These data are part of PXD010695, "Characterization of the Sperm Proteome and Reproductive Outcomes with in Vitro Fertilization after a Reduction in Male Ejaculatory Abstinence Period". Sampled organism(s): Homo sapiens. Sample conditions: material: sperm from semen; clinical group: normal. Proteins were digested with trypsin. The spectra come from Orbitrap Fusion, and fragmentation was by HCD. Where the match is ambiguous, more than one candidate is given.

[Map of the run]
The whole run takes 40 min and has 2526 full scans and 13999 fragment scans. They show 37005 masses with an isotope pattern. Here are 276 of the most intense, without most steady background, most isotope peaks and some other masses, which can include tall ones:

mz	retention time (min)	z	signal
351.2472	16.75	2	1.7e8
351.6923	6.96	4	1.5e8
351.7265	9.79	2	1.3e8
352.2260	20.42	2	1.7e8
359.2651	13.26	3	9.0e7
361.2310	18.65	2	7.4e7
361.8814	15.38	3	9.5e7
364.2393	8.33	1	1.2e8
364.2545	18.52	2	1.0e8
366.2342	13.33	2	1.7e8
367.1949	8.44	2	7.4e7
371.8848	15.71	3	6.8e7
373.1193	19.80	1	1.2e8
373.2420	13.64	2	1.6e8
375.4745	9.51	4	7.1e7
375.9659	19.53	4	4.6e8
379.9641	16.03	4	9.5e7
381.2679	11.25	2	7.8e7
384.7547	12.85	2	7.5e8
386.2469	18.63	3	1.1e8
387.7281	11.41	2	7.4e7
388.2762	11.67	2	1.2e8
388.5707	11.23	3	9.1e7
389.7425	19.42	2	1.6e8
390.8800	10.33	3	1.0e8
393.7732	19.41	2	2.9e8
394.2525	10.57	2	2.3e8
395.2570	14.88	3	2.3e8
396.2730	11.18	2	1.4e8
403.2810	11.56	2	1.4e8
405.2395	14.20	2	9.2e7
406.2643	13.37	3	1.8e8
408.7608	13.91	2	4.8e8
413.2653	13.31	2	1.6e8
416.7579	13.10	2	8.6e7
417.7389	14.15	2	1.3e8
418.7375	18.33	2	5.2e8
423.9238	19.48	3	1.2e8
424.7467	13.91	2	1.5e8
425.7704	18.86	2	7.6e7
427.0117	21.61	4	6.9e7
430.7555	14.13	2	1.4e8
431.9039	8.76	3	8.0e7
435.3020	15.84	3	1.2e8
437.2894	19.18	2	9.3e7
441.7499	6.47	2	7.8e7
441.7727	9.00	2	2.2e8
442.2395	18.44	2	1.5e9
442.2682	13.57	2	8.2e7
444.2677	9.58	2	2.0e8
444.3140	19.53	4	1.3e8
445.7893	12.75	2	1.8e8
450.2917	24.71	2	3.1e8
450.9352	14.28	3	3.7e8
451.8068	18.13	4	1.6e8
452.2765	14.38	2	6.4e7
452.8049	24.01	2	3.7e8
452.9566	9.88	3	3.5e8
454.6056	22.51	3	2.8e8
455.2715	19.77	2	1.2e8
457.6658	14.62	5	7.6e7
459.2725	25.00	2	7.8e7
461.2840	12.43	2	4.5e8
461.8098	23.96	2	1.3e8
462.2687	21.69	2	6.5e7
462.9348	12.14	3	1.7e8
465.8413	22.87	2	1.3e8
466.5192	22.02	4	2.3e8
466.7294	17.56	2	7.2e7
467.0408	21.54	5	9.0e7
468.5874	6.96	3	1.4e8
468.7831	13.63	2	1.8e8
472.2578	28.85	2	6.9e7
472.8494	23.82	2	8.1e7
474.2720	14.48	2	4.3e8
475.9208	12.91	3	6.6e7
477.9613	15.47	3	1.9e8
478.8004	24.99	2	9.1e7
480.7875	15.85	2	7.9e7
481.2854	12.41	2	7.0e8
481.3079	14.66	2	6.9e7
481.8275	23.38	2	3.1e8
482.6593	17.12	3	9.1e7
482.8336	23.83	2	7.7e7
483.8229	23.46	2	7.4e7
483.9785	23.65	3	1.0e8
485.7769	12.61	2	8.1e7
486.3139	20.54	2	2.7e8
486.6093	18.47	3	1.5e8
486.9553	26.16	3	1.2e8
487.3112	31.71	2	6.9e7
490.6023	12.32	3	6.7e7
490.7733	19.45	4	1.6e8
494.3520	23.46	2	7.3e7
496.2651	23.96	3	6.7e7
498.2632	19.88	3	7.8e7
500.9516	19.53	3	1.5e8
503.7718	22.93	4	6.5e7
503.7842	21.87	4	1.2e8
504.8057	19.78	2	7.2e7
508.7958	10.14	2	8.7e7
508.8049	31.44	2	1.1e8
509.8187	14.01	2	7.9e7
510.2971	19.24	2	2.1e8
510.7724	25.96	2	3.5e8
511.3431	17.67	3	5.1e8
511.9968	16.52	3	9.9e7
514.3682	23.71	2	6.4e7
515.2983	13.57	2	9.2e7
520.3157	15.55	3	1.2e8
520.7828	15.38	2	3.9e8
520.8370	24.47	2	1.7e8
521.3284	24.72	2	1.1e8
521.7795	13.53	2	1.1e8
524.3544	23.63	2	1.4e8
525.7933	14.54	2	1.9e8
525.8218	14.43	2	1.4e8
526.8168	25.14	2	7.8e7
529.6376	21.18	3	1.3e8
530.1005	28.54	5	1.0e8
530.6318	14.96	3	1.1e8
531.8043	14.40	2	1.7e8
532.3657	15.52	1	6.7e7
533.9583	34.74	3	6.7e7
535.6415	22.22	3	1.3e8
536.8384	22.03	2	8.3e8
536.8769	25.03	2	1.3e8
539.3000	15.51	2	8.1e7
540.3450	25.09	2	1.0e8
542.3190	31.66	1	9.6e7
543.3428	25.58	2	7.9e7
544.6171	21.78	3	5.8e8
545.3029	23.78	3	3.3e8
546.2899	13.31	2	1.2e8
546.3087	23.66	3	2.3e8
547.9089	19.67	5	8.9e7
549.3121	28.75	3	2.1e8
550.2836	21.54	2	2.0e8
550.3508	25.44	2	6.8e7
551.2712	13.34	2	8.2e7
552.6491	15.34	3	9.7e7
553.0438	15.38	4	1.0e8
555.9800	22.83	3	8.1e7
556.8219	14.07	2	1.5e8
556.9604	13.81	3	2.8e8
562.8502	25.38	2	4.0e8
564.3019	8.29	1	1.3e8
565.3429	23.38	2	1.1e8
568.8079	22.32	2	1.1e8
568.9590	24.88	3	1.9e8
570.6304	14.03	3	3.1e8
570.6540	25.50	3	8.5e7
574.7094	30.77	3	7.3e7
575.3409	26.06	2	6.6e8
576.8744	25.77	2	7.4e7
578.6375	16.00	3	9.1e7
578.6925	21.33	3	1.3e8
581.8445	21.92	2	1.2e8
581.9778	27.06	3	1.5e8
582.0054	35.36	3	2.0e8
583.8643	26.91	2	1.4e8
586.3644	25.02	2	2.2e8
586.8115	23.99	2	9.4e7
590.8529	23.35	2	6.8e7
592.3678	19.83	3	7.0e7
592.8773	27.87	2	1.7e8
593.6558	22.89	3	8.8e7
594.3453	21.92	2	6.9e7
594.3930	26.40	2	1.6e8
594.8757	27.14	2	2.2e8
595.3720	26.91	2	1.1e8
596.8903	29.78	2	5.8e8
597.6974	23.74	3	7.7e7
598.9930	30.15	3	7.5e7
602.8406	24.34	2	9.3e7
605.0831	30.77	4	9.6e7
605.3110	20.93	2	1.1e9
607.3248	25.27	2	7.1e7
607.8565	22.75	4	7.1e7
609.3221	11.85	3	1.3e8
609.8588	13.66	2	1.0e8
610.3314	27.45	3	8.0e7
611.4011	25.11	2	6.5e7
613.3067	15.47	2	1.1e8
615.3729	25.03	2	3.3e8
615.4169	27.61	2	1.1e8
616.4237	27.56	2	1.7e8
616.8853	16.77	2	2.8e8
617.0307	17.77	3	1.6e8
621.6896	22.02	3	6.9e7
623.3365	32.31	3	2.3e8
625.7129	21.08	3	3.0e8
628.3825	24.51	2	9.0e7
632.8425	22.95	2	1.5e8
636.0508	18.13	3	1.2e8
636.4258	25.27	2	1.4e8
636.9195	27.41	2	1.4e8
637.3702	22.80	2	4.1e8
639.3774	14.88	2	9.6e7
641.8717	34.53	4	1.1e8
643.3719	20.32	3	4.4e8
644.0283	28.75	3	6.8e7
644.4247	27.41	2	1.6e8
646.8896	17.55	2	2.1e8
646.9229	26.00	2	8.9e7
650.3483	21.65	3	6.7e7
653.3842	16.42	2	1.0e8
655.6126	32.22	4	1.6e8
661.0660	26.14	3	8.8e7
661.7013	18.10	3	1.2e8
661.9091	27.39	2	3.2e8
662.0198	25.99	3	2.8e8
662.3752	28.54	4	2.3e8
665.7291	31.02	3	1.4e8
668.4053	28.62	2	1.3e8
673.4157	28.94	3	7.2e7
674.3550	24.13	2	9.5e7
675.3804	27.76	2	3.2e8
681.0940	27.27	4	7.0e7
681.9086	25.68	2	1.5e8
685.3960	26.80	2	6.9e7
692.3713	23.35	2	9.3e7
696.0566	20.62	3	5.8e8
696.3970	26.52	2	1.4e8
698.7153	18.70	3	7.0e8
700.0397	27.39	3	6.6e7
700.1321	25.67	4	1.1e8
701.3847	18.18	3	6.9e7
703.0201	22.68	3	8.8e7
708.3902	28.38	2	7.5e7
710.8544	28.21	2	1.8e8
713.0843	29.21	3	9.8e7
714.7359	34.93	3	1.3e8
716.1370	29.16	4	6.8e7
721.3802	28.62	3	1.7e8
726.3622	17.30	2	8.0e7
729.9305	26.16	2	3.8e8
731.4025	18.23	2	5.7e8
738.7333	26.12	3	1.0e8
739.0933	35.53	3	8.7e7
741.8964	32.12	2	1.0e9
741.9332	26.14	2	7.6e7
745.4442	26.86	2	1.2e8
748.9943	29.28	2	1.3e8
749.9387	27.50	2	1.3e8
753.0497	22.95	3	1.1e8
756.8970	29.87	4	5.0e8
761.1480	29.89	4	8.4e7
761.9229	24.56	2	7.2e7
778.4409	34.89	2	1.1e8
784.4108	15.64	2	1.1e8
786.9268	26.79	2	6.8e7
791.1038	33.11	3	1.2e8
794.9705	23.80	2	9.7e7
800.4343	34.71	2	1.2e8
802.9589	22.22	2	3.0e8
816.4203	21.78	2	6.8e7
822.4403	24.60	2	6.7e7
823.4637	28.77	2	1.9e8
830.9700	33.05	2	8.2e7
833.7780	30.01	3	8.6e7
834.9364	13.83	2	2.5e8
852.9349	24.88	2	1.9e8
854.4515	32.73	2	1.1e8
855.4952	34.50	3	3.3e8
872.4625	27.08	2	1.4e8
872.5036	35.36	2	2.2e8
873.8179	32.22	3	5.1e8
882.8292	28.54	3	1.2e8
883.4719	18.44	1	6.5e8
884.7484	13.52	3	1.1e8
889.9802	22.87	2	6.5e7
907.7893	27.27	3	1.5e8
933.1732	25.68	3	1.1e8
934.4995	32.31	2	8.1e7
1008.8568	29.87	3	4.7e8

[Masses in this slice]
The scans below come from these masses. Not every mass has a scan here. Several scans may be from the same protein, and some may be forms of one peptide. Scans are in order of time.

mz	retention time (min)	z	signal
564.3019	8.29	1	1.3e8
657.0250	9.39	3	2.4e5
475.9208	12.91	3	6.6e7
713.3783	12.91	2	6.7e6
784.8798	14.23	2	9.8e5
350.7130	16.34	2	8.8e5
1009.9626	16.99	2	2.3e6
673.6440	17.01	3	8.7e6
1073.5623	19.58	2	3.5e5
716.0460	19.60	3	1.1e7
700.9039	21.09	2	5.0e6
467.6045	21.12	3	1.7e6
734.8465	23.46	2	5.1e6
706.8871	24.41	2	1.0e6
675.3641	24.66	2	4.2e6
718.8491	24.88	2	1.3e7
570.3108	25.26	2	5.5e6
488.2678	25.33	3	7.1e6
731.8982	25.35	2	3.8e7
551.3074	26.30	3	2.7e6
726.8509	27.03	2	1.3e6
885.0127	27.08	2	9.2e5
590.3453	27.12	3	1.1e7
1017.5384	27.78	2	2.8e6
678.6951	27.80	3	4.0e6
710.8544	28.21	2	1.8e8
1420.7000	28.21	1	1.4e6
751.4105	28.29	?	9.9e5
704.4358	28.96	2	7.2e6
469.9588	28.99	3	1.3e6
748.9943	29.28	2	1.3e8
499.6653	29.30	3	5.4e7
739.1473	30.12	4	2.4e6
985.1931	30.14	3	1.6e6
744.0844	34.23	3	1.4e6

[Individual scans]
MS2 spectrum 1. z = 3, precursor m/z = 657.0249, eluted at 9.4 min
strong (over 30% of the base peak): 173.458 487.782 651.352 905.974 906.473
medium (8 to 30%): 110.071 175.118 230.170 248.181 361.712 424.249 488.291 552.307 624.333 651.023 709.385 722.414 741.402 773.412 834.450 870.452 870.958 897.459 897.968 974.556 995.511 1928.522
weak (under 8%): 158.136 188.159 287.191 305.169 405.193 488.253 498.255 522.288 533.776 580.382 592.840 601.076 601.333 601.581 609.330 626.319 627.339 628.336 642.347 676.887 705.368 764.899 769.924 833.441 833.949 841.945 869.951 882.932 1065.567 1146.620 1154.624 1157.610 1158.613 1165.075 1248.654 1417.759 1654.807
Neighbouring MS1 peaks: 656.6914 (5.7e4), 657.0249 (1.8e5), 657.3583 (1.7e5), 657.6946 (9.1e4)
Best hit: [+229.1629]-GHQGITGDK[+229.1629]EGQQR - high
Protein: Nonsense-mediated mRNA decay factor SMG7 (SMG7, Q92540)
Annotated peaks:
| m/z | ion |
|---|---|
| 175.118 | y1+ |
| 488.253 | y4+ |
| 974.556 | y6+ |
| 487.782 | y6++ |
| 1146.620 | y8+ |
| 624.333 | y9++ |
| 1417.759 | y11+ |
| 709.385 | y11++ |
| 773.412 | y12++ |
| 841.945 | y13++ |
| 287.191 | b1+ |
| 424.249 | b2+ |
| 552.307 | b3+ |
| 609.330 | b4+ |
| 305.169 | b4++ |
| 722.414 | b5+ |
| 361.712 | b5++ |
| 995.511 | b8+ |
| 498.255 | b8++ |
| 676.887 | b9++ |
| 741.402 | b10++ |
| 769.924 | b11++ |
| 833.949 | b12++ |
| 897.968 | b13++ |
| 764.899 | y12-NH3++ |
| 651.023 | p-H2O+++ |
| 651.352 | p-NH3+++ |
| 110.071 | imm(H) |
| 230.170 | cleaved tag |
| 834.450 | b12++ iso1 |

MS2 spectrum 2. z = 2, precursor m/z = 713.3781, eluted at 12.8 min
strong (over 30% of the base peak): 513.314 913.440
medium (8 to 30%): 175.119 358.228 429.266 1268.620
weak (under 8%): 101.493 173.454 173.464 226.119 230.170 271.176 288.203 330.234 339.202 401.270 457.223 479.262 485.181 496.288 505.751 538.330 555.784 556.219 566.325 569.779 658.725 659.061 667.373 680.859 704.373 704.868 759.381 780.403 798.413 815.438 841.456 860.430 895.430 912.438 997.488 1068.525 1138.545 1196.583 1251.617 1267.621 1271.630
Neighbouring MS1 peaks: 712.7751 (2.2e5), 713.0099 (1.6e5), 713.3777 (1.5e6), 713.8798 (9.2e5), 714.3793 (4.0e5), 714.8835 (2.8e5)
Best hit: [+229.1629]-QAHTMDPQLR - high
Protein: Fatty acid synthase (FASN, P49327)
Annotated peaks:
| m/z | ion |
|---|---|
| 175.119 | y1+ |
| 288.203 | y2+ |
| 513.314 | y4+ |
| 759.381 | y6+ |
| 860.430 | y7+ |
| 997.488 | y8+ |
| 1068.525 | y9+ |
| 358.228 | b1+ |
| 429.266 | b2+ |
| 566.325 | b3+ |
| 667.373 | b4+ |
| 798.413 | b5+ |
| 913.440 | b6+ |
| 457.223 | b6++ |
| 505.751 | b7++ |
| 1138.545 | b8+ |
| 569.779 | b8++ |
| 271.176 | y2-NH3+ |
| 496.288 | y4-NH3+ |
| 780.403 | b5-H2O+ |
| 895.430 | b6-H2O+ |
| 330.234 | a1+ |
| 401.270 | a2+ |
| 538.330 | a3+ |
| 704.373 | p-H2O++ |
| 704.868 | p-NH3++ |
| 226.119 | PQ internal |
| 339.202 | PQL internal |
| 485.181 | HTMD internal |
| 230.170 | cleaved tag |

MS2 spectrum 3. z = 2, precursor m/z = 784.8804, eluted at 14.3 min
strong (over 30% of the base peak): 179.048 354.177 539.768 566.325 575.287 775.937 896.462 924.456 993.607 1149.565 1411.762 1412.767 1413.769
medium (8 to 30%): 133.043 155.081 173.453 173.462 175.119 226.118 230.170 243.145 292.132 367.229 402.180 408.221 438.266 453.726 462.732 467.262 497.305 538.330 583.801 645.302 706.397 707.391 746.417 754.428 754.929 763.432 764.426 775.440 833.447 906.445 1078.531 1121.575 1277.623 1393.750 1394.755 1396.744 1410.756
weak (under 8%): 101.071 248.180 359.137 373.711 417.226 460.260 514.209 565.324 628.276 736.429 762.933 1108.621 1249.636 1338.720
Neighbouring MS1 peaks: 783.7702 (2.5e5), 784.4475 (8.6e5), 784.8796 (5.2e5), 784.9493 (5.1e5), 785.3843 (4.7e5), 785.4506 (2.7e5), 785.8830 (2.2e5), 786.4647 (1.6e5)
Best hit: [+229.1629]-HAQPTC[+57.0215]PGAQLC[+57.0215] - high
Protein: Fatty acid synthase (FASN, P49327)
Annotated peaks:
| m/z | ion |
|---|---|
| 179.048 | y1+ |
| 292.132 | y2+ |
| 645.302 | y6+ |
| 367.229 | b1+ |
| 438.266 | b2+ |
| 566.325 | b3+ |
| 764.426 | b5+ |
| 924.456 | b6+ |
| 462.732 | b6++ |
| 1078.531 | b8+ |
| 539.768 | b8++ |
| 1149.565 | b9+ |
| 575.287 | b9++ |
| 1277.623 | b10+ |
| 402.180 | y3-H2O+ |
| 628.276 | y6-NH3+ |
| 746.417 | b5-H2O+ |
| 906.445 | b6-H2O+ |
| 453.726 | b6-H2O++ |
| 538.330 | a3+ |
| 736.429 | a5+ |
| 896.462 | a6+ |
| 1121.575 | a9+ |
| 1249.636 | a10+ |
| 155.081 | PG internal |
| 226.118 | QP internal |
| 354.177 | PGAQ internal |
| 359.137 | PTC[+57.0215] internal |
| 467.262 | PGAQL internal |
| 101.071 | imm(Q) |
| 133.043 | imm(C(cam)) |
| 230.170 | cleaved tag |

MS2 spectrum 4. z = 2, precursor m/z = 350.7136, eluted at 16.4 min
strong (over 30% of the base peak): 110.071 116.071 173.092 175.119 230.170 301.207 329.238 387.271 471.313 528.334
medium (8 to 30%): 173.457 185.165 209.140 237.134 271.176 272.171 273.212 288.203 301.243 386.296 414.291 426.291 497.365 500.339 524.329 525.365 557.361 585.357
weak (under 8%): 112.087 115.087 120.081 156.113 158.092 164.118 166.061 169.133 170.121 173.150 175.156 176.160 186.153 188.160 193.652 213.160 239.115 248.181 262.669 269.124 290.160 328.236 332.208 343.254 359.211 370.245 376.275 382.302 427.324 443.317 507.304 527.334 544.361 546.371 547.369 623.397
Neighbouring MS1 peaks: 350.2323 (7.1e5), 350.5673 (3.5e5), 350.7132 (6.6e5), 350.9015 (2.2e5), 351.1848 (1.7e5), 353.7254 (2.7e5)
Best hit: no confident match

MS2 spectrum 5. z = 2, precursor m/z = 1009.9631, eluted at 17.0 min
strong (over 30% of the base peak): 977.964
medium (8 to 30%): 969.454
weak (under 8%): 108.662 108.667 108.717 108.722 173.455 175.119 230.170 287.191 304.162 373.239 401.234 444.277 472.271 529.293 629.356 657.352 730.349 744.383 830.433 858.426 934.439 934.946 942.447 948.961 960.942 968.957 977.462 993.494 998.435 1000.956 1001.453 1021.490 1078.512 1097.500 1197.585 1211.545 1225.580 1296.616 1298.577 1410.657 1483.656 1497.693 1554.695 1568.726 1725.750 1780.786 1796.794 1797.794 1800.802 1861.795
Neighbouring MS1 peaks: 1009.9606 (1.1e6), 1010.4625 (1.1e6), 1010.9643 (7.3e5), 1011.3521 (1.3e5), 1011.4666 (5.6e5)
Best hit: [+229.1629]-GNAGQSNYGFANSAM[+15.9949]ER - high
Protein: Fatty acid synthase (FASN, P49327)
Annotated peaks:
| m/z | ion |
|---|---|
| 175.119 | y1+ |
| 304.162 | y2+ |
| 998.435 | y9+ |
| 287.191 | b1+ |
| 401.234 | b2+ |
| 472.271 | b3+ |
| 529.293 | b4+ |
| 657.352 | b5+ |
| 744.383 | b6+ |
| 858.426 | b7+ |
| 1021.490 | b8+ |
| 1078.512 | b9+ |
| 1225.580 | b10+ |
| 1296.616 | b11+ |
| 1410.657 | b12+ |
| 1497.693 | b13+ |
| 1568.726 | b14+ |
| 730.349 | y7-CH4SO+ |
| 934.439 | y9-CH4SO+ |
| 1097.500 | y10-CH4SO+ |
| 1211.545 | y11-CH4SO+ |
| 1298.577 | y12-CH4SO+ |
| 1483.656 | y14-CH4SO+ |
| 1554.695 | y15-CH4SO+ |
| 373.239 | a2+ |
| 444.277 | a3+ |
| 629.356 | a5+ |
| 830.433 | a7+ |
| 993.494 | a8+ |
| 1197.585 | a10+ |
| 977.964 | p-CH4SO++ |
| 1000.956 | p-H2O++ |
| 1001.453 | p-NH3++ |
| 230.170 | cleaved tag |

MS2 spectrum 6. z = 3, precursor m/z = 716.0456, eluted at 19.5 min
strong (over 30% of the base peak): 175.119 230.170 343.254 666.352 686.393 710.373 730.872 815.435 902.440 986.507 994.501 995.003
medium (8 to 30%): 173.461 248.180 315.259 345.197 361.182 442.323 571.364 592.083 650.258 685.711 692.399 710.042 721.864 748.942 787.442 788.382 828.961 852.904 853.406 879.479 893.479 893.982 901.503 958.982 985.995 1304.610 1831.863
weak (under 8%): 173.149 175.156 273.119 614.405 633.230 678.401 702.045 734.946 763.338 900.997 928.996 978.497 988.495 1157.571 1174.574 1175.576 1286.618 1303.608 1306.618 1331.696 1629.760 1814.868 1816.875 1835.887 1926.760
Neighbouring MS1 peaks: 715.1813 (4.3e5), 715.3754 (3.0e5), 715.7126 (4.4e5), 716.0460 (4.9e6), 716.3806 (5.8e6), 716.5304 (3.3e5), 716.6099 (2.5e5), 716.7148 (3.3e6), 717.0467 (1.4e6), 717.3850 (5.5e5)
Best hit: [+229.1629]-IVEDEPNK[+229.1629]IC[+57.0215]EADR - high
Protein: Exportin-2 (CSE1L, P55060)
Annotated peaks:
| m/z | ion |
|---|---|
| 175.119 | y1+ |
| 361.182 | y3+ |
| 650.258 | y5+ |
| 763.338 | y6+ |
| 1331.696 | y9+ |
| 666.352 | y9++ |
| 730.872 | y10++ |
| 788.382 | y11++ |
| 852.904 | y12++ |
| 902.440 | y13++ |
| 343.254 | b1+ |
| 442.323 | b2+ |
| 571.364 | b3+ |
| 686.393 | b4+ |
| 815.435 | b5+ |
| 692.399 | b8++ |
| 748.942 | b9++ |
| 828.961 | b10++ |
| 893.479 | b11++ |
| 928.996 | b12++ |
| 986.507 | b13++ |
| 273.119 | y2-NH3+ |
| 633.230 | y5-NH3+ |
| 721.864 | y10-H2O++ |
| 315.259 | a1+ |
| 787.442 | a5+ |
| 710.042 | p-H2O+++ |
| 710.373 | p-NH3+++ |
| 230.170 | cleaved tag |
| 853.406 | y12++ iso1 |
| 893.982 | b11++ iso1 |

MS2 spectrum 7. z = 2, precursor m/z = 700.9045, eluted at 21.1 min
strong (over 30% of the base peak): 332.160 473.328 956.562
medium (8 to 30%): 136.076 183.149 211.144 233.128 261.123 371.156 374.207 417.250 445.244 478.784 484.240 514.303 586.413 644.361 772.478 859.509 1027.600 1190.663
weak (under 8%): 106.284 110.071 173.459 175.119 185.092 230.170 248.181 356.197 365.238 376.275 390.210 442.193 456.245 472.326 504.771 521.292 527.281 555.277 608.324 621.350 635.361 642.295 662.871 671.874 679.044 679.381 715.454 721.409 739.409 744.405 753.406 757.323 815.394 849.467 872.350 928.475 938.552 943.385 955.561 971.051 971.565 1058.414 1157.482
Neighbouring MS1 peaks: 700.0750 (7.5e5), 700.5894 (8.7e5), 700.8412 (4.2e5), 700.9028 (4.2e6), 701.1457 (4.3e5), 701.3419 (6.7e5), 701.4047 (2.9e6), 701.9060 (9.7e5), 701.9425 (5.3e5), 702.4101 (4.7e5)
Best hit: IPYAPSGEIPK[+229.1629] - high
Protein: UDP-glucose 6-dehydrogenase (UGDH, O60701)
Annotated peaks:
| m/z | ion |
|---|---|
| 376.275 | y1+ |
| 473.328 | y2+ |
| 586.413 | y3+ |
| 715.454 | y4+ |
| 772.478 | y5+ |
| 859.509 | y6+ |
| 956.562 | y7+ |
| 478.784 | y7++ |
| 1027.600 | y8+ |
| 514.303 | y8++ |
| 1190.663 | y9+ |
| 644.361 | y10++ |
| 211.144 | b2+ |
| 374.207 | b3+ |
| 445.244 | b4+ |
| 815.394 | b8+ |
| 928.475 | b9+ |
| 938.552 | y7-H2O+ |
| 635.361 | y10-H2O++ |
| 356.197 | b3-H2O+ |
| 183.149 | a2+ |
| 417.250 | a4+ |
| 185.092 | PS internal |
| 233.128 | PY-CO internal |
| 261.123 | PY internal |
| 332.160 | PYA internal |
| 371.156 | PSGE internal |
| 484.240 | PSGEI internal |
| 136.076 | imm(Y) |
| 230.170 | cleaved tag |

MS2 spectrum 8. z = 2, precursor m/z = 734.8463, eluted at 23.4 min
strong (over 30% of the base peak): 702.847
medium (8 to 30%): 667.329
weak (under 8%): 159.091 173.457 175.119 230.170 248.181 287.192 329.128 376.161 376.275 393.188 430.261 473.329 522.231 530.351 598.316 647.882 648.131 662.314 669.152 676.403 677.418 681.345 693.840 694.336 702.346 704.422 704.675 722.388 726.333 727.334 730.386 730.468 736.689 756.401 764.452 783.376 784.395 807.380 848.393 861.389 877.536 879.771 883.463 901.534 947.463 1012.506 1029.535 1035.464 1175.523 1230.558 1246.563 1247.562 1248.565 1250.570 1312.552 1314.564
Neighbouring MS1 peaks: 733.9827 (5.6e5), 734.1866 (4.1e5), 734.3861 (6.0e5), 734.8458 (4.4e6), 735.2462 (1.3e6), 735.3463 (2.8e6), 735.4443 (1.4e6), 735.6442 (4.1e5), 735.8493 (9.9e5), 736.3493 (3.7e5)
Best hit: [+229.1629]-GM[+15.9949]NNWVEW[+31.9898]R - low
Protein: Lysozyme-like protein 6 (LYZL6, O75951), if the peptide is right
Annotated peaks:
| m/z | ion |
|---|---|
| 175.119 | y1+ |
| 393.188 | y2+ |
| 522.231 | y3+ |
| 807.380 | y5+ |
| 1035.464 | y7+ |
| 287.192 | b1+ |
| 662.314 | b4+ |
| 848.393 | b5+ |
| 947.463 | b6+ |
| 376.161 | y2-NH3+ |
| 598.316 | b4-CH4SO+ |
| 784.395 | b5-CH4SO+ |
| 883.463 | b6-CH4SO+ |
| 1012.506 | b7-CH4SO+ |
| 702.847 | p-CH4SO++ |
| 726.333 | p-NH3++ |
| 159.091 | imm(W) |
| 230.170 | cleaved tag |

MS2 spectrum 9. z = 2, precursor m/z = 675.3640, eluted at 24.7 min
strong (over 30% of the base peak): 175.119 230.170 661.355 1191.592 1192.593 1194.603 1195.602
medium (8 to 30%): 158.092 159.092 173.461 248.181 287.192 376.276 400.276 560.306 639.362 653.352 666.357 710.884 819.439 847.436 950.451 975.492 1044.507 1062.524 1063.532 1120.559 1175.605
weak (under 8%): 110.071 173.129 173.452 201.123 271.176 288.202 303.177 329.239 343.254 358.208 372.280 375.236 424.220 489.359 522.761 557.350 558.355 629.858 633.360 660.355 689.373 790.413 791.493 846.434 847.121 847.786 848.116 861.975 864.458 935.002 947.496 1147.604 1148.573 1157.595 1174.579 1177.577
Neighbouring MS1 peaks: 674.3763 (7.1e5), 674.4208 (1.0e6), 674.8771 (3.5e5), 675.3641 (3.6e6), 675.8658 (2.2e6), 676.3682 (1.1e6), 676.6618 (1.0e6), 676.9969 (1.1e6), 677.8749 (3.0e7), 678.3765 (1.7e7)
Best hit: [+229.1629]-GLC[+57.0215]TWQSLR - high
Protein: Metalloproteinase inhibitor 1 (TIMP1, P01033)
Annotated peaks:
| m/z | ion |
|---|---|
| 175.119 | y1+ |
| 288.202 | y2+ |
| 375.236 | y3+ |
| 689.373 | y5+ |
| 790.413 | y6+ |
| 950.451 | y7+ |
| 1063.532 | y8+ |
| 287.192 | b1+ |
| 400.276 | b2+ |
| 560.306 | b3+ |
| 661.355 | b4+ |
| 847.436 | b5+ |
| 975.492 | b6+ |
| 1062.524 | b7+ |
| 1175.605 | b8+ |
| 158.092 | y1-NH3+ |
| 271.176 | y2-NH3+ |
| 358.208 | y3-NH3+ |
| 1044.507 | b7-H2O+ |
| 1157.595 | b8-H2O+ |
| 372.280 | a2+ |
| 633.360 | a4+ |
| 819.439 | a5+ |
| 947.496 | a6+ |
| 666.357 | p-H2O++ |
| 159.092 | imm(W) |
| 230.170 | cleaved tag |

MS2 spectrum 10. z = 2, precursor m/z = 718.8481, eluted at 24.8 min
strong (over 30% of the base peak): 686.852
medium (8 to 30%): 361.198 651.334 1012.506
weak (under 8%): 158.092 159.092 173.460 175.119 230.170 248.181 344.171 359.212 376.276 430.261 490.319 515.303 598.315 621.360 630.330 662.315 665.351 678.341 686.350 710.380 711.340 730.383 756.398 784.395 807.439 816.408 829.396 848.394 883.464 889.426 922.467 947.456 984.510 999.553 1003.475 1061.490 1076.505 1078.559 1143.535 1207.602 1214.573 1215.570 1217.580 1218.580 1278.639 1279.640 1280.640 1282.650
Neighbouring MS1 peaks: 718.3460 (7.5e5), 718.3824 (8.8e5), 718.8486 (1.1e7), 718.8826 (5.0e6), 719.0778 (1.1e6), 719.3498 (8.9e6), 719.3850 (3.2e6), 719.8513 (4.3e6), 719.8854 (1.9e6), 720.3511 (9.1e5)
Best hit: [+229.1629]-GM[+15.9949]NNWVEWR - fairly high
Protein: Lysozyme-like protein 6 (LYZL6, O75951)
Annotated peaks:
| m/z | ion |
|---|---|
| 175.119 | y1+ |
| 361.198 | y2+ |
| 889.426 | y6+ |
| 1003.475 | y7+ |
| 662.315 | b4+ |
| 848.394 | b5+ |
| 947.456 | b6+ |
| 1076.505 | b7+ |
| 158.092 | y1-NH3+ |
| 344.171 | y2-NH3+ |
| 598.315 | b4-CH4SO+ |
| 784.395 | b5-CH4SO+ |
| 883.464 | b6-CH4SO+ |
| 1012.506 | b7-CH4SO+ |
| 686.852 | p-CH4SO++ |
| 159.092 | imm(W) |
| 230.170 | cleaved tag |
Probable co-eluting peptide: [+229.1629]-EGVDWMNK[+229.1629], charge 2, m/z 718.88; its peaks: y1+ 376.276, y2+ 490.319, b3+ 515.303, y3+ 621.360, b4+ 630.330, y4+ 807.439, b5+ 816.408, y5+ 922.467, b7+ 1061.490, y7+ 1078.559

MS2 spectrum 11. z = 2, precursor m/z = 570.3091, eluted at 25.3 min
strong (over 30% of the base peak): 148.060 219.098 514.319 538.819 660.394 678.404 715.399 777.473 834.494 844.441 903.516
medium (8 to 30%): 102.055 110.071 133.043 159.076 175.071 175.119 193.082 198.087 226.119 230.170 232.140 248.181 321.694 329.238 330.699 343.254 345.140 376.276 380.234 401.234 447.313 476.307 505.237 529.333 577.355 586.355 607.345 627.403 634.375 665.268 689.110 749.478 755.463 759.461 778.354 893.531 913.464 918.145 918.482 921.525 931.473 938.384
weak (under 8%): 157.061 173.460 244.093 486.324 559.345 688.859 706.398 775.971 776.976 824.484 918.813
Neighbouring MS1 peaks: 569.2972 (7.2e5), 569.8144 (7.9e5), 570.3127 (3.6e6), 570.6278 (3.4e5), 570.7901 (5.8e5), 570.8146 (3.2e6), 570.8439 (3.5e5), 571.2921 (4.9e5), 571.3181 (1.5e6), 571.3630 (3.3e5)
Best hit: [+229.1629]-VFTTVGSAE - high
Protein: Fatty acid synthase (FASN, P49327)
Annotated peaks:
| m/z | ion |
|---|---|
| 148.060 | y1+ |
| 219.098 | y2+ |
| 329.238 | b1+ |
| 476.307 | b2+ |
| 577.355 | b3+ |
| 678.404 | b4+ |
| 777.473 | b5+ |
| 834.494 | b6+ |
| 921.525 | b7+ |
| 345.140 | y4-H2O+ |
| 559.345 | b3-H2O+ |
| 660.394 | b4-H2O+ |
| 759.461 | b5-H2O+ |
| 903.516 | b7-H2O+ |
| 749.478 | a5+ |
| 893.531 | a7+ |
| 102.055 | imm(E) |
| 230.170 | cleaved tag |

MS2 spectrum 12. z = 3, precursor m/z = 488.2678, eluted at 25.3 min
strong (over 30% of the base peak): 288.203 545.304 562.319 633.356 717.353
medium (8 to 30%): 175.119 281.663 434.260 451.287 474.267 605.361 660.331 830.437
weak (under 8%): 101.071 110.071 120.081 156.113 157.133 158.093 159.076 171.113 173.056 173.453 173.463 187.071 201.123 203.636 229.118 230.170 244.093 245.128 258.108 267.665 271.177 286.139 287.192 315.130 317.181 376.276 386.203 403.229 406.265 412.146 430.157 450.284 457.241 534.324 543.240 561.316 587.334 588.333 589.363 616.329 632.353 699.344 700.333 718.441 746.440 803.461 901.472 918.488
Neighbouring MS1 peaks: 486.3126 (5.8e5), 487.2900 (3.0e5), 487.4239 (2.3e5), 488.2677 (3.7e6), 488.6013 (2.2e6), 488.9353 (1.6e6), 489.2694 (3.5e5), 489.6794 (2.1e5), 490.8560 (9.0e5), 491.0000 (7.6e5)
Best hit: [+229.1629]-GFQALGDAADIR - high
Protein: Metalloproteinase inhibitor 1 (TIMP1, P01033)
Annotated peaks:
| m/z | ion |
|---|---|
| 175.119 | y1+ |
| 288.203 | y2+ |
| 403.229 | y3+ |
| 474.267 | y4+ |
| 545.304 | y5+ |
| 660.331 | y6+ |
| 717.353 | y7+ |
| 830.437 | y8+ |
| 901.472 | y9+ |
| 287.192 | b1+ |
| 434.260 | b2+ |
| 562.319 | b3+ |
| 633.356 | b4+ |
| 746.440 | b5+ |
| 803.461 | b6+ |
| 918.488 | b7+ |
| 158.093 | y1-NH3+ |
| 271.177 | y2-NH3+ |
| 386.203 | y3-NH3+ |
| 457.241 | y4-NH3+ |
| 699.344 | y7-H2O+ |
| 700.333 | y7-NH3+ |
| 616.329 | b4-NH3+ |
| 406.265 | a2+ |
| 534.324 | a3+ |
| 605.361 | a4+ |
| 718.441 | a5+ |
| 159.076 | DA-CO internal |
| 171.113 | LG internal |
| 173.056 | GD internal |
| 187.071 | DA internal |
| 201.123 | DI-CO internal |
| 229.118 | DI internal |
| 244.093 | GDA internal |
| 258.108 | DAA internal |
| 286.139 | LGD internal |
| 315.130 | GDAA internal |
| 101.071 | imm(Q) |
| 120.081 | imm(F) |
| 230.170 | cleaved tag |

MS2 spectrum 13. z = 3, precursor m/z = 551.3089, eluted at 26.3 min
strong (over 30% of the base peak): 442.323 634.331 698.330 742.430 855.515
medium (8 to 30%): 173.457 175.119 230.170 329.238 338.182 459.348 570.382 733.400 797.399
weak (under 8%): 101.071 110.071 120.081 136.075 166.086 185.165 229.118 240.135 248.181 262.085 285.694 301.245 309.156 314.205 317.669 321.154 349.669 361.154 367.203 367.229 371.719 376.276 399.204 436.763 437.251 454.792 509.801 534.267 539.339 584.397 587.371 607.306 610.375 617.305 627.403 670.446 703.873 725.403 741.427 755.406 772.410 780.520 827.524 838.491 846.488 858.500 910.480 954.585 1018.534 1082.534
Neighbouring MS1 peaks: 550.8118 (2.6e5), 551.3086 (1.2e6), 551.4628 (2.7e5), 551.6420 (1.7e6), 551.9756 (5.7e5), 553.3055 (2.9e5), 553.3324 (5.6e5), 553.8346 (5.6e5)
Best hit: [+229.1629]-VLQGDLVM[+15.9949]NVYR - high
Protein: Fatty acid synthase (FASN, P49327)
Annotated peaks:
| m/z | ion |
|---|---|
| 175.119 | y1+ |
| 338.182 | y2+ |
| 437.251 | y3+ |
| 698.330 | y5+ |
| 349.669 | y5++ |
| 797.399 | y6+ |
| 399.204 | y6++ |
| 910.480 | y7+ |
| 1082.534 | y9+ |
| 329.238 | b1+ |
| 442.323 | b2+ |
| 570.382 | b3+ |
| 627.403 | b4+ |
| 742.430 | b5+ |
| 855.515 | b6+ |
| 954.585 | b7+ |
| 321.154 | y2-NH3+ |
| 534.267 | y4-NH3+ |
| 634.331 | y5-CH4SO+ |
| 317.669 | y5-CH4SO++ |
| 733.400 | y6-CH4SO+ |
| 367.203 | y6-CH4SO++ |
| 846.488 | y7-CH4SO+ |
| 1018.534 | y9-CH4SO+ |
| 610.375 | b4-NH3+ |
| 725.403 | b5-NH3+ |
| 838.491 | b6-NH3+ |
| 301.245 | a1+ |
| 827.524 | a6+ |
| 229.118 | DL internal |
| 262.085 | M[+15.9949]N internal |
| 361.154 | VM[+15.9949]N internal |
| 101.071 | imm(Q) |
| 136.075 | imm(Y) |
| 230.170 | cleaved tag |

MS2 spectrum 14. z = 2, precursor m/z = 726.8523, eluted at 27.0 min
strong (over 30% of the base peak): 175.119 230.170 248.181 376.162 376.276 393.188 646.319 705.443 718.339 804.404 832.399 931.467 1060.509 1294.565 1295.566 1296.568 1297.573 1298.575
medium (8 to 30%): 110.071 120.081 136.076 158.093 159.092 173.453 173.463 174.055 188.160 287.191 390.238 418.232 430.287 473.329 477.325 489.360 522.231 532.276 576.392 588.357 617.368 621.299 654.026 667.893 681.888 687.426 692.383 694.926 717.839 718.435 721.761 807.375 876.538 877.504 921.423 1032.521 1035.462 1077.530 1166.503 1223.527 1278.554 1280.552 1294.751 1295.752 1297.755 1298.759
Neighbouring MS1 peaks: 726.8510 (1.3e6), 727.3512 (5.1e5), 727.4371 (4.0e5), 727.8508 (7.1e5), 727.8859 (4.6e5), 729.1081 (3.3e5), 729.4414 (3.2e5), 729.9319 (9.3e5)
Best hit: [+229.1629]-GMNNWVEW[+31.9898]R - fairly high
Protein: Lysozyme-like protein 6 (LYZL6, O75951)
Annotated peaks:
| m/z | ion |
|---|---|
| 175.119 | y1+ |
| 393.188 | y2+ |
| 522.231 | y3+ |
| 621.299 | y4+ |
| 807.375 | y5+ |
| 921.423 | y6+ |
| 1035.462 | y7+ |
| 1166.503 | y8+ |
| 287.191 | b1+ |
| 418.232 | b2+ |
| 532.276 | b3+ |
| 646.319 | b4+ |
| 832.399 | b5+ |
| 931.467 | b6+ |
| 1060.509 | b7+ |
| 158.093 | y1-NH3+ |
| 376.162 | y2-NH3+ |
| 390.238 | a2+ |
| 804.404 | a5+ |
| 1032.521 | a7+ |
| 717.839 | p-H2O++ |
| 718.339 | p-NH3++ |
| 159.092 | imm(W) |
| 230.170 | cleaved tag |

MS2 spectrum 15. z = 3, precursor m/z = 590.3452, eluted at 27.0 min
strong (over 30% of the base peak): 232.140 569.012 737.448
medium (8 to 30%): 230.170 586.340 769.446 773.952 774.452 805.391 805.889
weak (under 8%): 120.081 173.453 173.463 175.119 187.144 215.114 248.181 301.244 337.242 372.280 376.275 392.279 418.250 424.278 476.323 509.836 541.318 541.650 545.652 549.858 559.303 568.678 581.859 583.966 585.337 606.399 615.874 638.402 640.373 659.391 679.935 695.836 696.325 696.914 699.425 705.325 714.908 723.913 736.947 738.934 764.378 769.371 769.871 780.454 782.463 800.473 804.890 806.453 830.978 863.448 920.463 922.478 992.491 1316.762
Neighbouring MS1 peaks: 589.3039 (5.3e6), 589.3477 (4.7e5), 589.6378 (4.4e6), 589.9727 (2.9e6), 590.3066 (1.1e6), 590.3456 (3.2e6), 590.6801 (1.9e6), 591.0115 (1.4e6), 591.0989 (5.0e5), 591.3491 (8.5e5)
Best hit: [+229.1629]-M[+15.9949]LK[+229.1629]PAFIFDGR - high
Protein: UDP-glucose 6-dehydrogenase (UGDH, O60701)
Annotated peaks:
| m/z | ion |
|---|---|
| 175.119 | y1+ |
| 232.140 | y2+ |
| 922.478 | y8+ |
| 640.373 | y9++ |
| 696.914 | y10++ |
| 424.278 | b3++ |
| 581.859 | b6++ |
| 638.402 | b7++ |
| 769.446 | b9++ |
| 215.114 | y2-NH3+ |
| 569.012 | p-CH4SO+++ |
| 120.081 | imm(F) |
| 230.170 | cleaved tag |

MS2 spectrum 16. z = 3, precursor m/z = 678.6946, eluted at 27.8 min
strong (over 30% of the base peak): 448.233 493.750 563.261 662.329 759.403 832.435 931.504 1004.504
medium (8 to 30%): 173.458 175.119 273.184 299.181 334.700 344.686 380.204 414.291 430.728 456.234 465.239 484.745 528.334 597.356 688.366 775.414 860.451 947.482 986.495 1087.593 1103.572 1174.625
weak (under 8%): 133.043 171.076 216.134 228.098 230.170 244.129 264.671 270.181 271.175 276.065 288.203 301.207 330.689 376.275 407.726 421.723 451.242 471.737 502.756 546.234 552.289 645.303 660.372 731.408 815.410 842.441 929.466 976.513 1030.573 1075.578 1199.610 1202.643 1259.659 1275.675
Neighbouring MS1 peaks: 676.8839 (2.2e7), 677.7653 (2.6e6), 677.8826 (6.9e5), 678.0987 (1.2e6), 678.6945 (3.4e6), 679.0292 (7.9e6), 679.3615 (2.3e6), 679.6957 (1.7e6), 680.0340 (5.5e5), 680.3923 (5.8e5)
Best hit: [+229.1629]-AINC[+57.0215]ATSGVVGLVN[+0.9840]C[+57.0215]LR - high
Protein: Fatty acid synthase (FASN, P49327)
Annotated peaks:
| m/z | ion |
|---|---|
| 175.119 | y1+ |
| 288.203 | y2+ |
| 448.233 | y3+ |
| 563.261 | y4+ |
| 662.329 | y5+ |
| 775.414 | y6+ |
| 832.435 | y7+ |
| 931.504 | y8+ |
| 1030.573 | y9+ |
| 1087.593 | y10+ |
| 1174.625 | y11+ |
| 1275.675 | y12+ |
| 301.207 | b1+ |
| 414.291 | b2+ |
| 528.334 | b3+ |
| 688.366 | b4+ |
| 759.403 | b5+ |
| 860.451 | b6+ |
| 947.482 | b7+ |
| 1004.504 | b8+ |
| 1103.572 | b9+ |
| 1202.643 | b10+ |
| 1259.659 | b11+ |
| 271.175 | y2-NH3+ |
| 546.234 | y4-NH3+ |
| 645.303 | y5-NH3+ |
| 815.410 | y7-NH3+ |
| 842.441 | b6-H2O+ |
| 929.466 | b7-H2O+ |
| 986.495 | b8-H2O+ |
| 660.372 | a4+ |
| 731.408 | a5+ |
| 976.513 | a8+ |
| 1075.578 | a9+ |
| 244.129 | SGV internal |
| 270.181 | VGL internal |
| 276.065 | N[+0.9840]C[+57.0215] internal |
| 133.043 | imm(C(cam)) |
| 230.170 | cleaved tag |

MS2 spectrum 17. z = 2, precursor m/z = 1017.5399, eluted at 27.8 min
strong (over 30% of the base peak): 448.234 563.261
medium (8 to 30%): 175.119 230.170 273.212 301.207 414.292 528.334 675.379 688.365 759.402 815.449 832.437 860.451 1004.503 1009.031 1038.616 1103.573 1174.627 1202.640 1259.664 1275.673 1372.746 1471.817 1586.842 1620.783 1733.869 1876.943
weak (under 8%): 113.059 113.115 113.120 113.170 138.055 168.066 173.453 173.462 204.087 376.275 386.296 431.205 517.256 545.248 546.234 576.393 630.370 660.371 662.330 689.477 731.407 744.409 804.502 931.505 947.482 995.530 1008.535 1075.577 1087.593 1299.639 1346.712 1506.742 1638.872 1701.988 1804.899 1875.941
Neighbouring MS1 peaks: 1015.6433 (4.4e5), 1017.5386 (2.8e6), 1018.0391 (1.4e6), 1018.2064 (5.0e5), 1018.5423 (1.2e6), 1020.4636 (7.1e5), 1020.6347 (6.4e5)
Same neutral mass as scan 16, in a different charge state and at about the same time. Shared peaks include that scan's y3+, y4+, y5+, y7+, y8+, y10+, y11+ and y12+.
Best hit: [+229.1629]-AINC[+57.0215]ATSGVVGLVN[+0.9840]C[+57.0215]LR - high
Protein: Fatty acid synthase (FASN, P49327)
Annotated peaks:
| m/z | ion |
|---|---|
| 175.119 | y1+ |
| 448.234 | y3+ |
| 563.261 | y4+ |
| 662.330 | y5+ |
| 832.437 | y7+ |
| 931.505 | y8+ |
| 1087.593 | y10+ |
| 1174.627 | y11+ |
| 1275.673 | y12+ |
| 1346.712 | y13+ |
| 1506.742 | y14+ |
| 1620.783 | y15+ |
| 1733.869 | y16+ |
| 301.207 | b1+ |
| 414.292 | b2+ |
| 528.334 | b3+ |
| 688.365 | b4+ |
| 759.402 | b5+ |
| 860.451 | b6+ |
| 947.482 | b7+ |
| 1004.503 | b8+ |
| 1103.573 | b9+ |
| 1202.640 | b10+ |
| 1259.664 | b11+ |
| 1372.746 | b12+ |
| 1471.817 | b13+ |
| 1586.842 | b14+ |
| 431.205 | y3-NH3+ |
| 545.248 | y4-H2O+ |
| 546.234 | y4-NH3+ |
| 273.212 | a1+ |
| 386.296 | a2+ |
| 660.371 | a4+ |
| 731.407 | a5+ |
| 1075.577 | a9+ |
| 1008.535 | p-H2O++ |
| 1009.031 | p-NH3++ |
| 230.170 | cleaved tag |

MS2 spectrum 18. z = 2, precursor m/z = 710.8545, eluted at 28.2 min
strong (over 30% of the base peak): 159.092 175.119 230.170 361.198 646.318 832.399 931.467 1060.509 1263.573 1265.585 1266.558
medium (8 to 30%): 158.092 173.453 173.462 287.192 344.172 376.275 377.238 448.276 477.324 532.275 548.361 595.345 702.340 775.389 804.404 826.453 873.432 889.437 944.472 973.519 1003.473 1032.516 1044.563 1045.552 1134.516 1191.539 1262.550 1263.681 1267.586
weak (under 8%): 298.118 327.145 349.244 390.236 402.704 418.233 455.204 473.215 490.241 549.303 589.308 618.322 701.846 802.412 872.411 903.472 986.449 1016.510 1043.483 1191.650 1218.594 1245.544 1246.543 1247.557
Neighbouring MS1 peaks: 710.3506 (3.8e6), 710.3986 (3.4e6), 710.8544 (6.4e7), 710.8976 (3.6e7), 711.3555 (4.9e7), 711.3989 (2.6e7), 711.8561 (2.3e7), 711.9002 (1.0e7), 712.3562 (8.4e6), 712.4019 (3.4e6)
Against scan 10, this peptide measures about 15.99 Da lighter. The peaks in common include scan 10's y1+, y2+, y6+ and y7+. Moved by the same mass: that scan's b4+ to 646.318, b5+ to 832.399, b6+ to 931.467, b7+ to 1060.509.
Best hit: [+229.1629]-GMNNWVEWR - high
Protein: Lysozyme-like protein 6 (LYZL6, O75951)
Annotated peaks:
| m/z | ion |
|---|---|
| 175.119 | y1+ |
| 361.198 | y2+ |
| 490.241 | y3+ |
| 589.308 | y4+ |
| 775.389 | y5+ |
| 889.437 | y6+ |
| 1003.473 | y7+ |
| 1134.516 | y8+ |
| 287.192 | b1+ |
| 418.233 | b2+ |
| 532.275 | b3+ |
| 646.318 | b4+ |
| 832.399 | b5+ |
| 931.467 | b6+ |
| 1060.509 | b7+ |
| 158.092 | y1-NH3+ |
| 344.172 | y2-NH3+ |
| 473.215 | y3-NH3+ |
| 872.411 | y6-NH3+ |
| 986.449 | y7-NH3+ |
| 1043.483 | b7-NH3+ |
| 390.236 | a2+ |
| 618.322 | a4+ |
| 804.404 | a5+ |
| 903.472 | a6+ |
| 1032.516 | a7+ |
| 701.846 | p-H2O++ |
| 702.340 | p-NH3++ |
| 159.092 | imm(W) |
| 230.170 | cleaved tag |
Probable co-eluting peptide: [+229.1629]-FAFDYATK[+229.1629], charge 2, m/z 710.90; its peaks: y1+ 376.275, b2+ 448.276, y2+ 477.324, y3+ 548.361, b3+ 595.345, y5+ 826.453, b5+ 873.432, b6+ 944.472, y6+ 973.519, y7+ 1044.563

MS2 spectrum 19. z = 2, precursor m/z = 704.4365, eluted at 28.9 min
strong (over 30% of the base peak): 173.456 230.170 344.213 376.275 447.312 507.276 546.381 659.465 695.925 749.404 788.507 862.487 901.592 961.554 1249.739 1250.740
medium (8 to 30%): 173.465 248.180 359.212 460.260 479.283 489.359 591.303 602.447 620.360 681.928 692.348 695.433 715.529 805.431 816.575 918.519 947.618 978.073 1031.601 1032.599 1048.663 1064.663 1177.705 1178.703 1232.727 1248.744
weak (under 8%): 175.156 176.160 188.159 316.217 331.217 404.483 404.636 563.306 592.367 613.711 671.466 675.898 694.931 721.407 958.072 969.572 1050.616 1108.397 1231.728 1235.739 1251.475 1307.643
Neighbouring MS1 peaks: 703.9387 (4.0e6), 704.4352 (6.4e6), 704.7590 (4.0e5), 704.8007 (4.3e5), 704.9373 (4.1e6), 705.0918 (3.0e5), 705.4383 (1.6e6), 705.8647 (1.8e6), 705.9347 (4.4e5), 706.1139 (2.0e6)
Best hit: [+229.1629]-NYLELVAK[+229.1629] - high
Protein: Sperm-associated antigen 17 (SPAG17, Q6Q759)
Annotated peaks:
| m/z | ion |
|---|---|
| 376.275 | y1+ |
| 447.312 | y2+ |
| 546.381 | y3+ |
| 659.465 | y4+ |
| 788.507 | y5+ |
| 901.592 | y6+ |
| 1064.663 | y7+ |
| 344.213 | b1+ |
| 507.276 | b2+ |
| 620.360 | b3+ |
| 749.404 | b4+ |
| 862.487 | b5+ |
| 961.554 | b6+ |
| 1032.599 | b7+ |
| 316.217 | a1+ |
| 479.283 | a2+ |
| 592.367 | a3+ |
| 721.407 | a4+ |
| 695.433 | p-H2O++ |
| 695.925 | p-NH3++ |
| 230.170 | cleaved tag |

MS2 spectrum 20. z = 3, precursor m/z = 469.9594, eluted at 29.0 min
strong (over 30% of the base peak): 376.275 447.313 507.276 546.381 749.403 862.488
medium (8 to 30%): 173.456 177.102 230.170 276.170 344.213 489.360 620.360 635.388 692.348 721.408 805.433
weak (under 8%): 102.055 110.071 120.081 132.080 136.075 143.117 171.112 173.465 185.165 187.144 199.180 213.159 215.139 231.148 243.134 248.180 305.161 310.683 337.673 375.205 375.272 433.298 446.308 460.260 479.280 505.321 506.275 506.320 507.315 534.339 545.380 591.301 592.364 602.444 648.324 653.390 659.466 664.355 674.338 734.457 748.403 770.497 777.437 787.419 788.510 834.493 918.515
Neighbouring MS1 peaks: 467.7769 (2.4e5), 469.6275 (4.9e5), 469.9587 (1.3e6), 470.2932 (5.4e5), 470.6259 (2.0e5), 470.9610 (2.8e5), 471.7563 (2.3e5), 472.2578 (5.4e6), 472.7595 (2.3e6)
Same neutral mass as scan 19, in a different charge state and at about the same time. The peaks in common include scan 19's b3+, b4+, b5+, y1+, y2+, y3+, y4+ and y5+.
Best hit: [+229.1629]-NYLELVAK[+229.1629] - high
Protein: Sperm-associated antigen 17 (SPAG17, Q6Q759)
Annotated peaks:
| m/z | ion |
|---|---|
| 376.275 | y1+ |
| 447.313 | y2+ |
| 546.381 | y3+ |
| 659.466 | y4+ |
| 788.510 | y5+ |
| 344.213 | b1+ |
| 507.276 | b2+ |
| 620.360 | b3+ |
| 749.403 | b4+ |
| 862.488 | b5+ |
| 770.497 | y5-H2O+ |
| 479.280 | a2+ |
| 592.364 | a3+ |
| 721.408 | a4+ |
| 834.493 | a5+ |
| 143.117 | VA-CO internal |
| 171.112 | VA internal |
| 185.165 | LV-CO internal |
| 213.159 | LV internal |
| 215.139 | LE-CO internal |
| 243.134 | LE internal |
| 102.055 | imm(E) |
| 136.075 | imm(Y) |
| 230.170 | cleaved tag |

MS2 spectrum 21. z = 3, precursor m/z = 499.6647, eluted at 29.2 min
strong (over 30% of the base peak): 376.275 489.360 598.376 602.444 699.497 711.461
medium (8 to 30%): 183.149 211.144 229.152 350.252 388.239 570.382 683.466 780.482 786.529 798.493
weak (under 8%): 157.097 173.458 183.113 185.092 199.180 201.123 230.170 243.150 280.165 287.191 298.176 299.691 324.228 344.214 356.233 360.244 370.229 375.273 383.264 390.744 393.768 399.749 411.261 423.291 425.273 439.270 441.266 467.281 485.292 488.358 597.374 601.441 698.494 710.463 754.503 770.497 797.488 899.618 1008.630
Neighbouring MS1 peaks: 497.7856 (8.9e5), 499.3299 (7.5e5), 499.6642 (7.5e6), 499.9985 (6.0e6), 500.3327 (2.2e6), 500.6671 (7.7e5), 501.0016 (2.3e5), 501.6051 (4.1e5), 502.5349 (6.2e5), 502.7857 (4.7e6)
Best hit: [+229.1629]-GTPLISPLIK[+229.1629] - high
Protein: Fatty acid synthase (FASN, P49327)
Annotated peaks:
| m/z | ion |
|---|---|
| 376.275 | y1+ |
| 489.360 | y2+ |
| 602.444 | y3+ |
| 699.497 | y4+ |
| 350.252 | y4++ |
| 786.529 | y5+ |
| 393.768 | y5++ |
| 899.618 | y6+ |
| 287.191 | b1+ |
| 388.239 | b2+ |
| 485.292 | b3+ |
| 598.376 | b4+ |
| 711.461 | b5+ |
| 798.493 | b6+ |
| 1008.630 | b8+ |
| 370.229 | b2-H2O+ |
| 467.281 | b3-H2O+ |
| 780.482 | b6-H2O+ |
| 360.244 | a2+ |
| 570.382 | a4+ |
| 683.466 | a5+ |
| 770.497 | a6+ |
| 157.097 | SP-CO internal |
| 183.113 | IS-H2O internal |
| 183.149 | PL-CO internal |
| 185.092 | SP internal |
| 201.123 | IS internal |
| 211.144 | PL internal |
| 280.165 | ISP-H2O internal |
| 298.176 | ISP internal |
| 324.228 | PLI internal |
| 411.261 | PLIS internal |
| 425.273 | TPLI internal |
| 230.170 | cleaved tag |

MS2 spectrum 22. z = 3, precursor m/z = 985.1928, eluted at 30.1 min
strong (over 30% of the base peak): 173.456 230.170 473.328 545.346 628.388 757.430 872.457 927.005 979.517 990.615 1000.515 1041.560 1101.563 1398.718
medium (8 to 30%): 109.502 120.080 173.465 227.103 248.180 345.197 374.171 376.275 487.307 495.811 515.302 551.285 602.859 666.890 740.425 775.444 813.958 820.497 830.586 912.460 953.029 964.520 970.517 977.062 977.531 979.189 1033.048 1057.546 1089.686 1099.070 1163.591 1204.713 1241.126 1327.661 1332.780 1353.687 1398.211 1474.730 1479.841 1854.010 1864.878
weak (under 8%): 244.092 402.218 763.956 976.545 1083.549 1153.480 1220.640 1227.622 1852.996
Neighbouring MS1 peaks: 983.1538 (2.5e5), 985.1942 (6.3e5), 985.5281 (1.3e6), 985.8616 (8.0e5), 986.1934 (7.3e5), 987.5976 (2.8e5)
Best hit: [+229.1629]-DGLLEN[+0.9840]QTPEFFQDVC[+57.0215]K[+229.1629]PK[+229.1629] - high
Protein: Fatty acid synthase (FASN, P49327)
Annotated peaks:
| m/z | ion |
|---|---|
| 376.275 | y1+ |
| 473.328 | y2+ |
| 830.586 | y3+ |
| 990.615 | y4+ |
| 495.811 | y4++ |
| 1089.686 | y5+ |
| 545.346 | y5++ |
| 1204.713 | y6+ |
| 602.859 | y6++ |
| 1332.780 | y7+ |
| 666.890 | y7++ |
| 1479.841 | y8+ |
| 740.425 | y8++ |
| 813.958 | y9++ |
| 1852.996 | y11+ |
| 927.005 | y11++ |
| 977.531 | y12++ |
| 1041.560 | y13++ |
| 1099.070 | y14++ |
| 1163.591 | y15++ |
| 345.197 | b1+ |
| 402.218 | b2+ |
| 515.302 | b3+ |
| 628.388 | b4+ |
| 757.430 | b5+ |
| 872.457 | b6+ |
| 1000.515 | b7+ |
| 1101.563 | b8+ |
| 1327.661 | b10+ |
| 1474.730 | b11+ |
| 1864.878 | b14+ |
| 1241.126 | b17++ |
| 1033.048 | y13-NH3++ |
| 1083.549 | b8-H2O+ |
| 487.307 | a3+ |
| 979.189 | p-H2O+++ |
| 979.517 | p-NH3+++ |
| 227.103 | PE internal |
| 244.092 | N[+0.9840]Q internal |
| 374.171 | PEF internal |
| 120.080 | imm(F) |
| 230.170 | cleaved tag |
| 1854.010 | y11+ iso1 |

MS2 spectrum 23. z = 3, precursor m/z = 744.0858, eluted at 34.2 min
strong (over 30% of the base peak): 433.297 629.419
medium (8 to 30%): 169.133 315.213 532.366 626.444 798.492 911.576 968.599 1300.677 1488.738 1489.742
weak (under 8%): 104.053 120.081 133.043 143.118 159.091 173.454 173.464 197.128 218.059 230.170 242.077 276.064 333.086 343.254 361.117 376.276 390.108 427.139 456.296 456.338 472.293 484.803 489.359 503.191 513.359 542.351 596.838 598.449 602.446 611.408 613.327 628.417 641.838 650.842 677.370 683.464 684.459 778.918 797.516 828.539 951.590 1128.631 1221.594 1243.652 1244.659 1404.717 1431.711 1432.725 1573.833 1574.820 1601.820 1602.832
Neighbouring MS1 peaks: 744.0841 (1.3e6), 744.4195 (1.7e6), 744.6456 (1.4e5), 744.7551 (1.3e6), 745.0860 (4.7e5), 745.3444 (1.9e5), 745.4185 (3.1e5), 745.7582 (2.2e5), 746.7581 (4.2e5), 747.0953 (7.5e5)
Best hit: not identified

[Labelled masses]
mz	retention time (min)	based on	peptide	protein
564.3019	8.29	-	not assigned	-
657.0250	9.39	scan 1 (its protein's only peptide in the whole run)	[+229.1629]-GHQGITGDK[+229.1629]EGQQR	SMG7 (rests on one peptide)
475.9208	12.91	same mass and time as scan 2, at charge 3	[+229.1629]-QAHTMDPQLR	FASN
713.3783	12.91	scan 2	[+229.1629]-QAHTMDPQLR	FASN
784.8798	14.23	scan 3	[+229.1629]-HAQPTC[+57.0215]PGAQLC[+57.0215]	FASN
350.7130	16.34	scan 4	not assigned	-
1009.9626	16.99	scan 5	[+229.1629]-GNAGQSNYGFANSAM[+15.9949]ER	FASN
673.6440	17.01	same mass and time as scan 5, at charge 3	[+229.1629]-GNAGQSNYGFANSAM[+15.9949]ER	FASN
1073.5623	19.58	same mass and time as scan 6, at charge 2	[+229.1629]-IVEDEPNK[+229.1629]IC[+57.0215]EADR	CSE1L
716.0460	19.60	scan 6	[+229.1629]-IVEDEPNK[+229.1629]IC[+57.0215]EADR	CSE1L
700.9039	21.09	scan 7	IPYAPSGEIPK[+229.1629]	UGDH
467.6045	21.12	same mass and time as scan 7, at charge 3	IPYAPSGEIPK[+229.1629]	UGDH
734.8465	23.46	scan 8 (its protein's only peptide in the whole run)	[+229.1629]-GM[+15.9949]NNWVEW[+31.9898]R (only a guess)	LYZL6, if the peptide is right (rests on one peptide)
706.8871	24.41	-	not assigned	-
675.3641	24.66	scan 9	[+229.1629]-GLC[+57.0215]TWQSLR	TIMP1
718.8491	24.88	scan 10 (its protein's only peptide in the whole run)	[+229.1629]-GM[+15.9949]NNWVEWR	LYZL6 (rests on one peptide)
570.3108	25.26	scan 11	[+229.1629]-VFTTVGSAE	FASN
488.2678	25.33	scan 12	[+229.1629]-GFQALGDAADIR	TIMP1
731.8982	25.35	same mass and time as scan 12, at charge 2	[+229.1629]-GFQALGDAADIR	TIMP1
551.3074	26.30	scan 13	[+229.1629]-VLQGDLVM[+15.9949]NVYR	FASN
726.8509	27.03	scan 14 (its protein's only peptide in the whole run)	[+229.1629]-GMNNWVEW[+31.9898]R	LYZL6 (rests on one peptide)
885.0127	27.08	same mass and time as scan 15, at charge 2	[+229.1629]-M[+15.9949]LK[+229.1629]PAFIFDGR	UGDH
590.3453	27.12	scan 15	[+229.1629]-M[+15.9949]LK[+229.1629]PAFIFDGR	UGDH
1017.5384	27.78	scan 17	[+229.1629]-AINC[+57.0215]ATSGVVGLVN[+0.9840]C[+57.0215]LR	FASN
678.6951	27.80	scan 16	[+229.1629]-AINC[+57.0215]ATSGVVGLVN[+0.9840]C[+57.0215]LR	FASN
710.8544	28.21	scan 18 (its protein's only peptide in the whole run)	[+229.1629]-GMNNWVEWR	LYZL6 (rests on one peptide)
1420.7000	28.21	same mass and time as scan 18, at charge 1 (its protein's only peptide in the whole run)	[+229.1629]-GMNNWVEWR	LYZL6 (rests on one peptide)
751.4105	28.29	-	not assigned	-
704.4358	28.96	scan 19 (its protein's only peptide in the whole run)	[+229.1629]-NYLELVAK[+229.1629]	SPAG17 (rests on one peptide)
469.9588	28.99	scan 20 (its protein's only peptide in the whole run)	[+229.1629]-NYLELVAK[+229.1629]	SPAG17 (rests on one peptide)
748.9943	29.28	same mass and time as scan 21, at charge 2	[+229.1629]-GTPLISPLIK[+229.1629]	FASN
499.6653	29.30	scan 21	[+229.1629]-GTPLISPLIK[+229.1629]	FASN
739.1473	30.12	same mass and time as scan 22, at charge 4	[+229.1629]-DGLLEN[+0.9840]QTPEFFQDVC[+57.0215]K[+229.1629]PK[+229.1629]	FASN
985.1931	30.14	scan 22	[+229.1629]-DGLLEN[+0.9840]QTPEFFQDVC[+57.0215]K[+229.1629]PK[+229.1629]	FASN
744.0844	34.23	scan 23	not assigned	-

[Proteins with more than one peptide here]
- Scans 2, 3, 5, 11, 13, 16, 17, 21 and 22: 8 peptides of Fatty acid synthase (FASN, P49327). These scans cover residues 71-80, 826-835, 1445-1461, 1496-1507, 1553-1564, 1695-1703, 1977-1995 and 2027-2043 of its 2511 residues.
- Scans 7 and 15: 2 peptides of UDP-glucose 6-dehydrogenase (UGDH, O60701). These scans cover residues 432-442 and 471-481 of its 494 residues.
- Scans 9 and 12: 2 peptides of Metalloproteinase inhibitor 1 (TIMP1, P01033). These scans cover residues 71-82 and 195-203 of its 207 residues.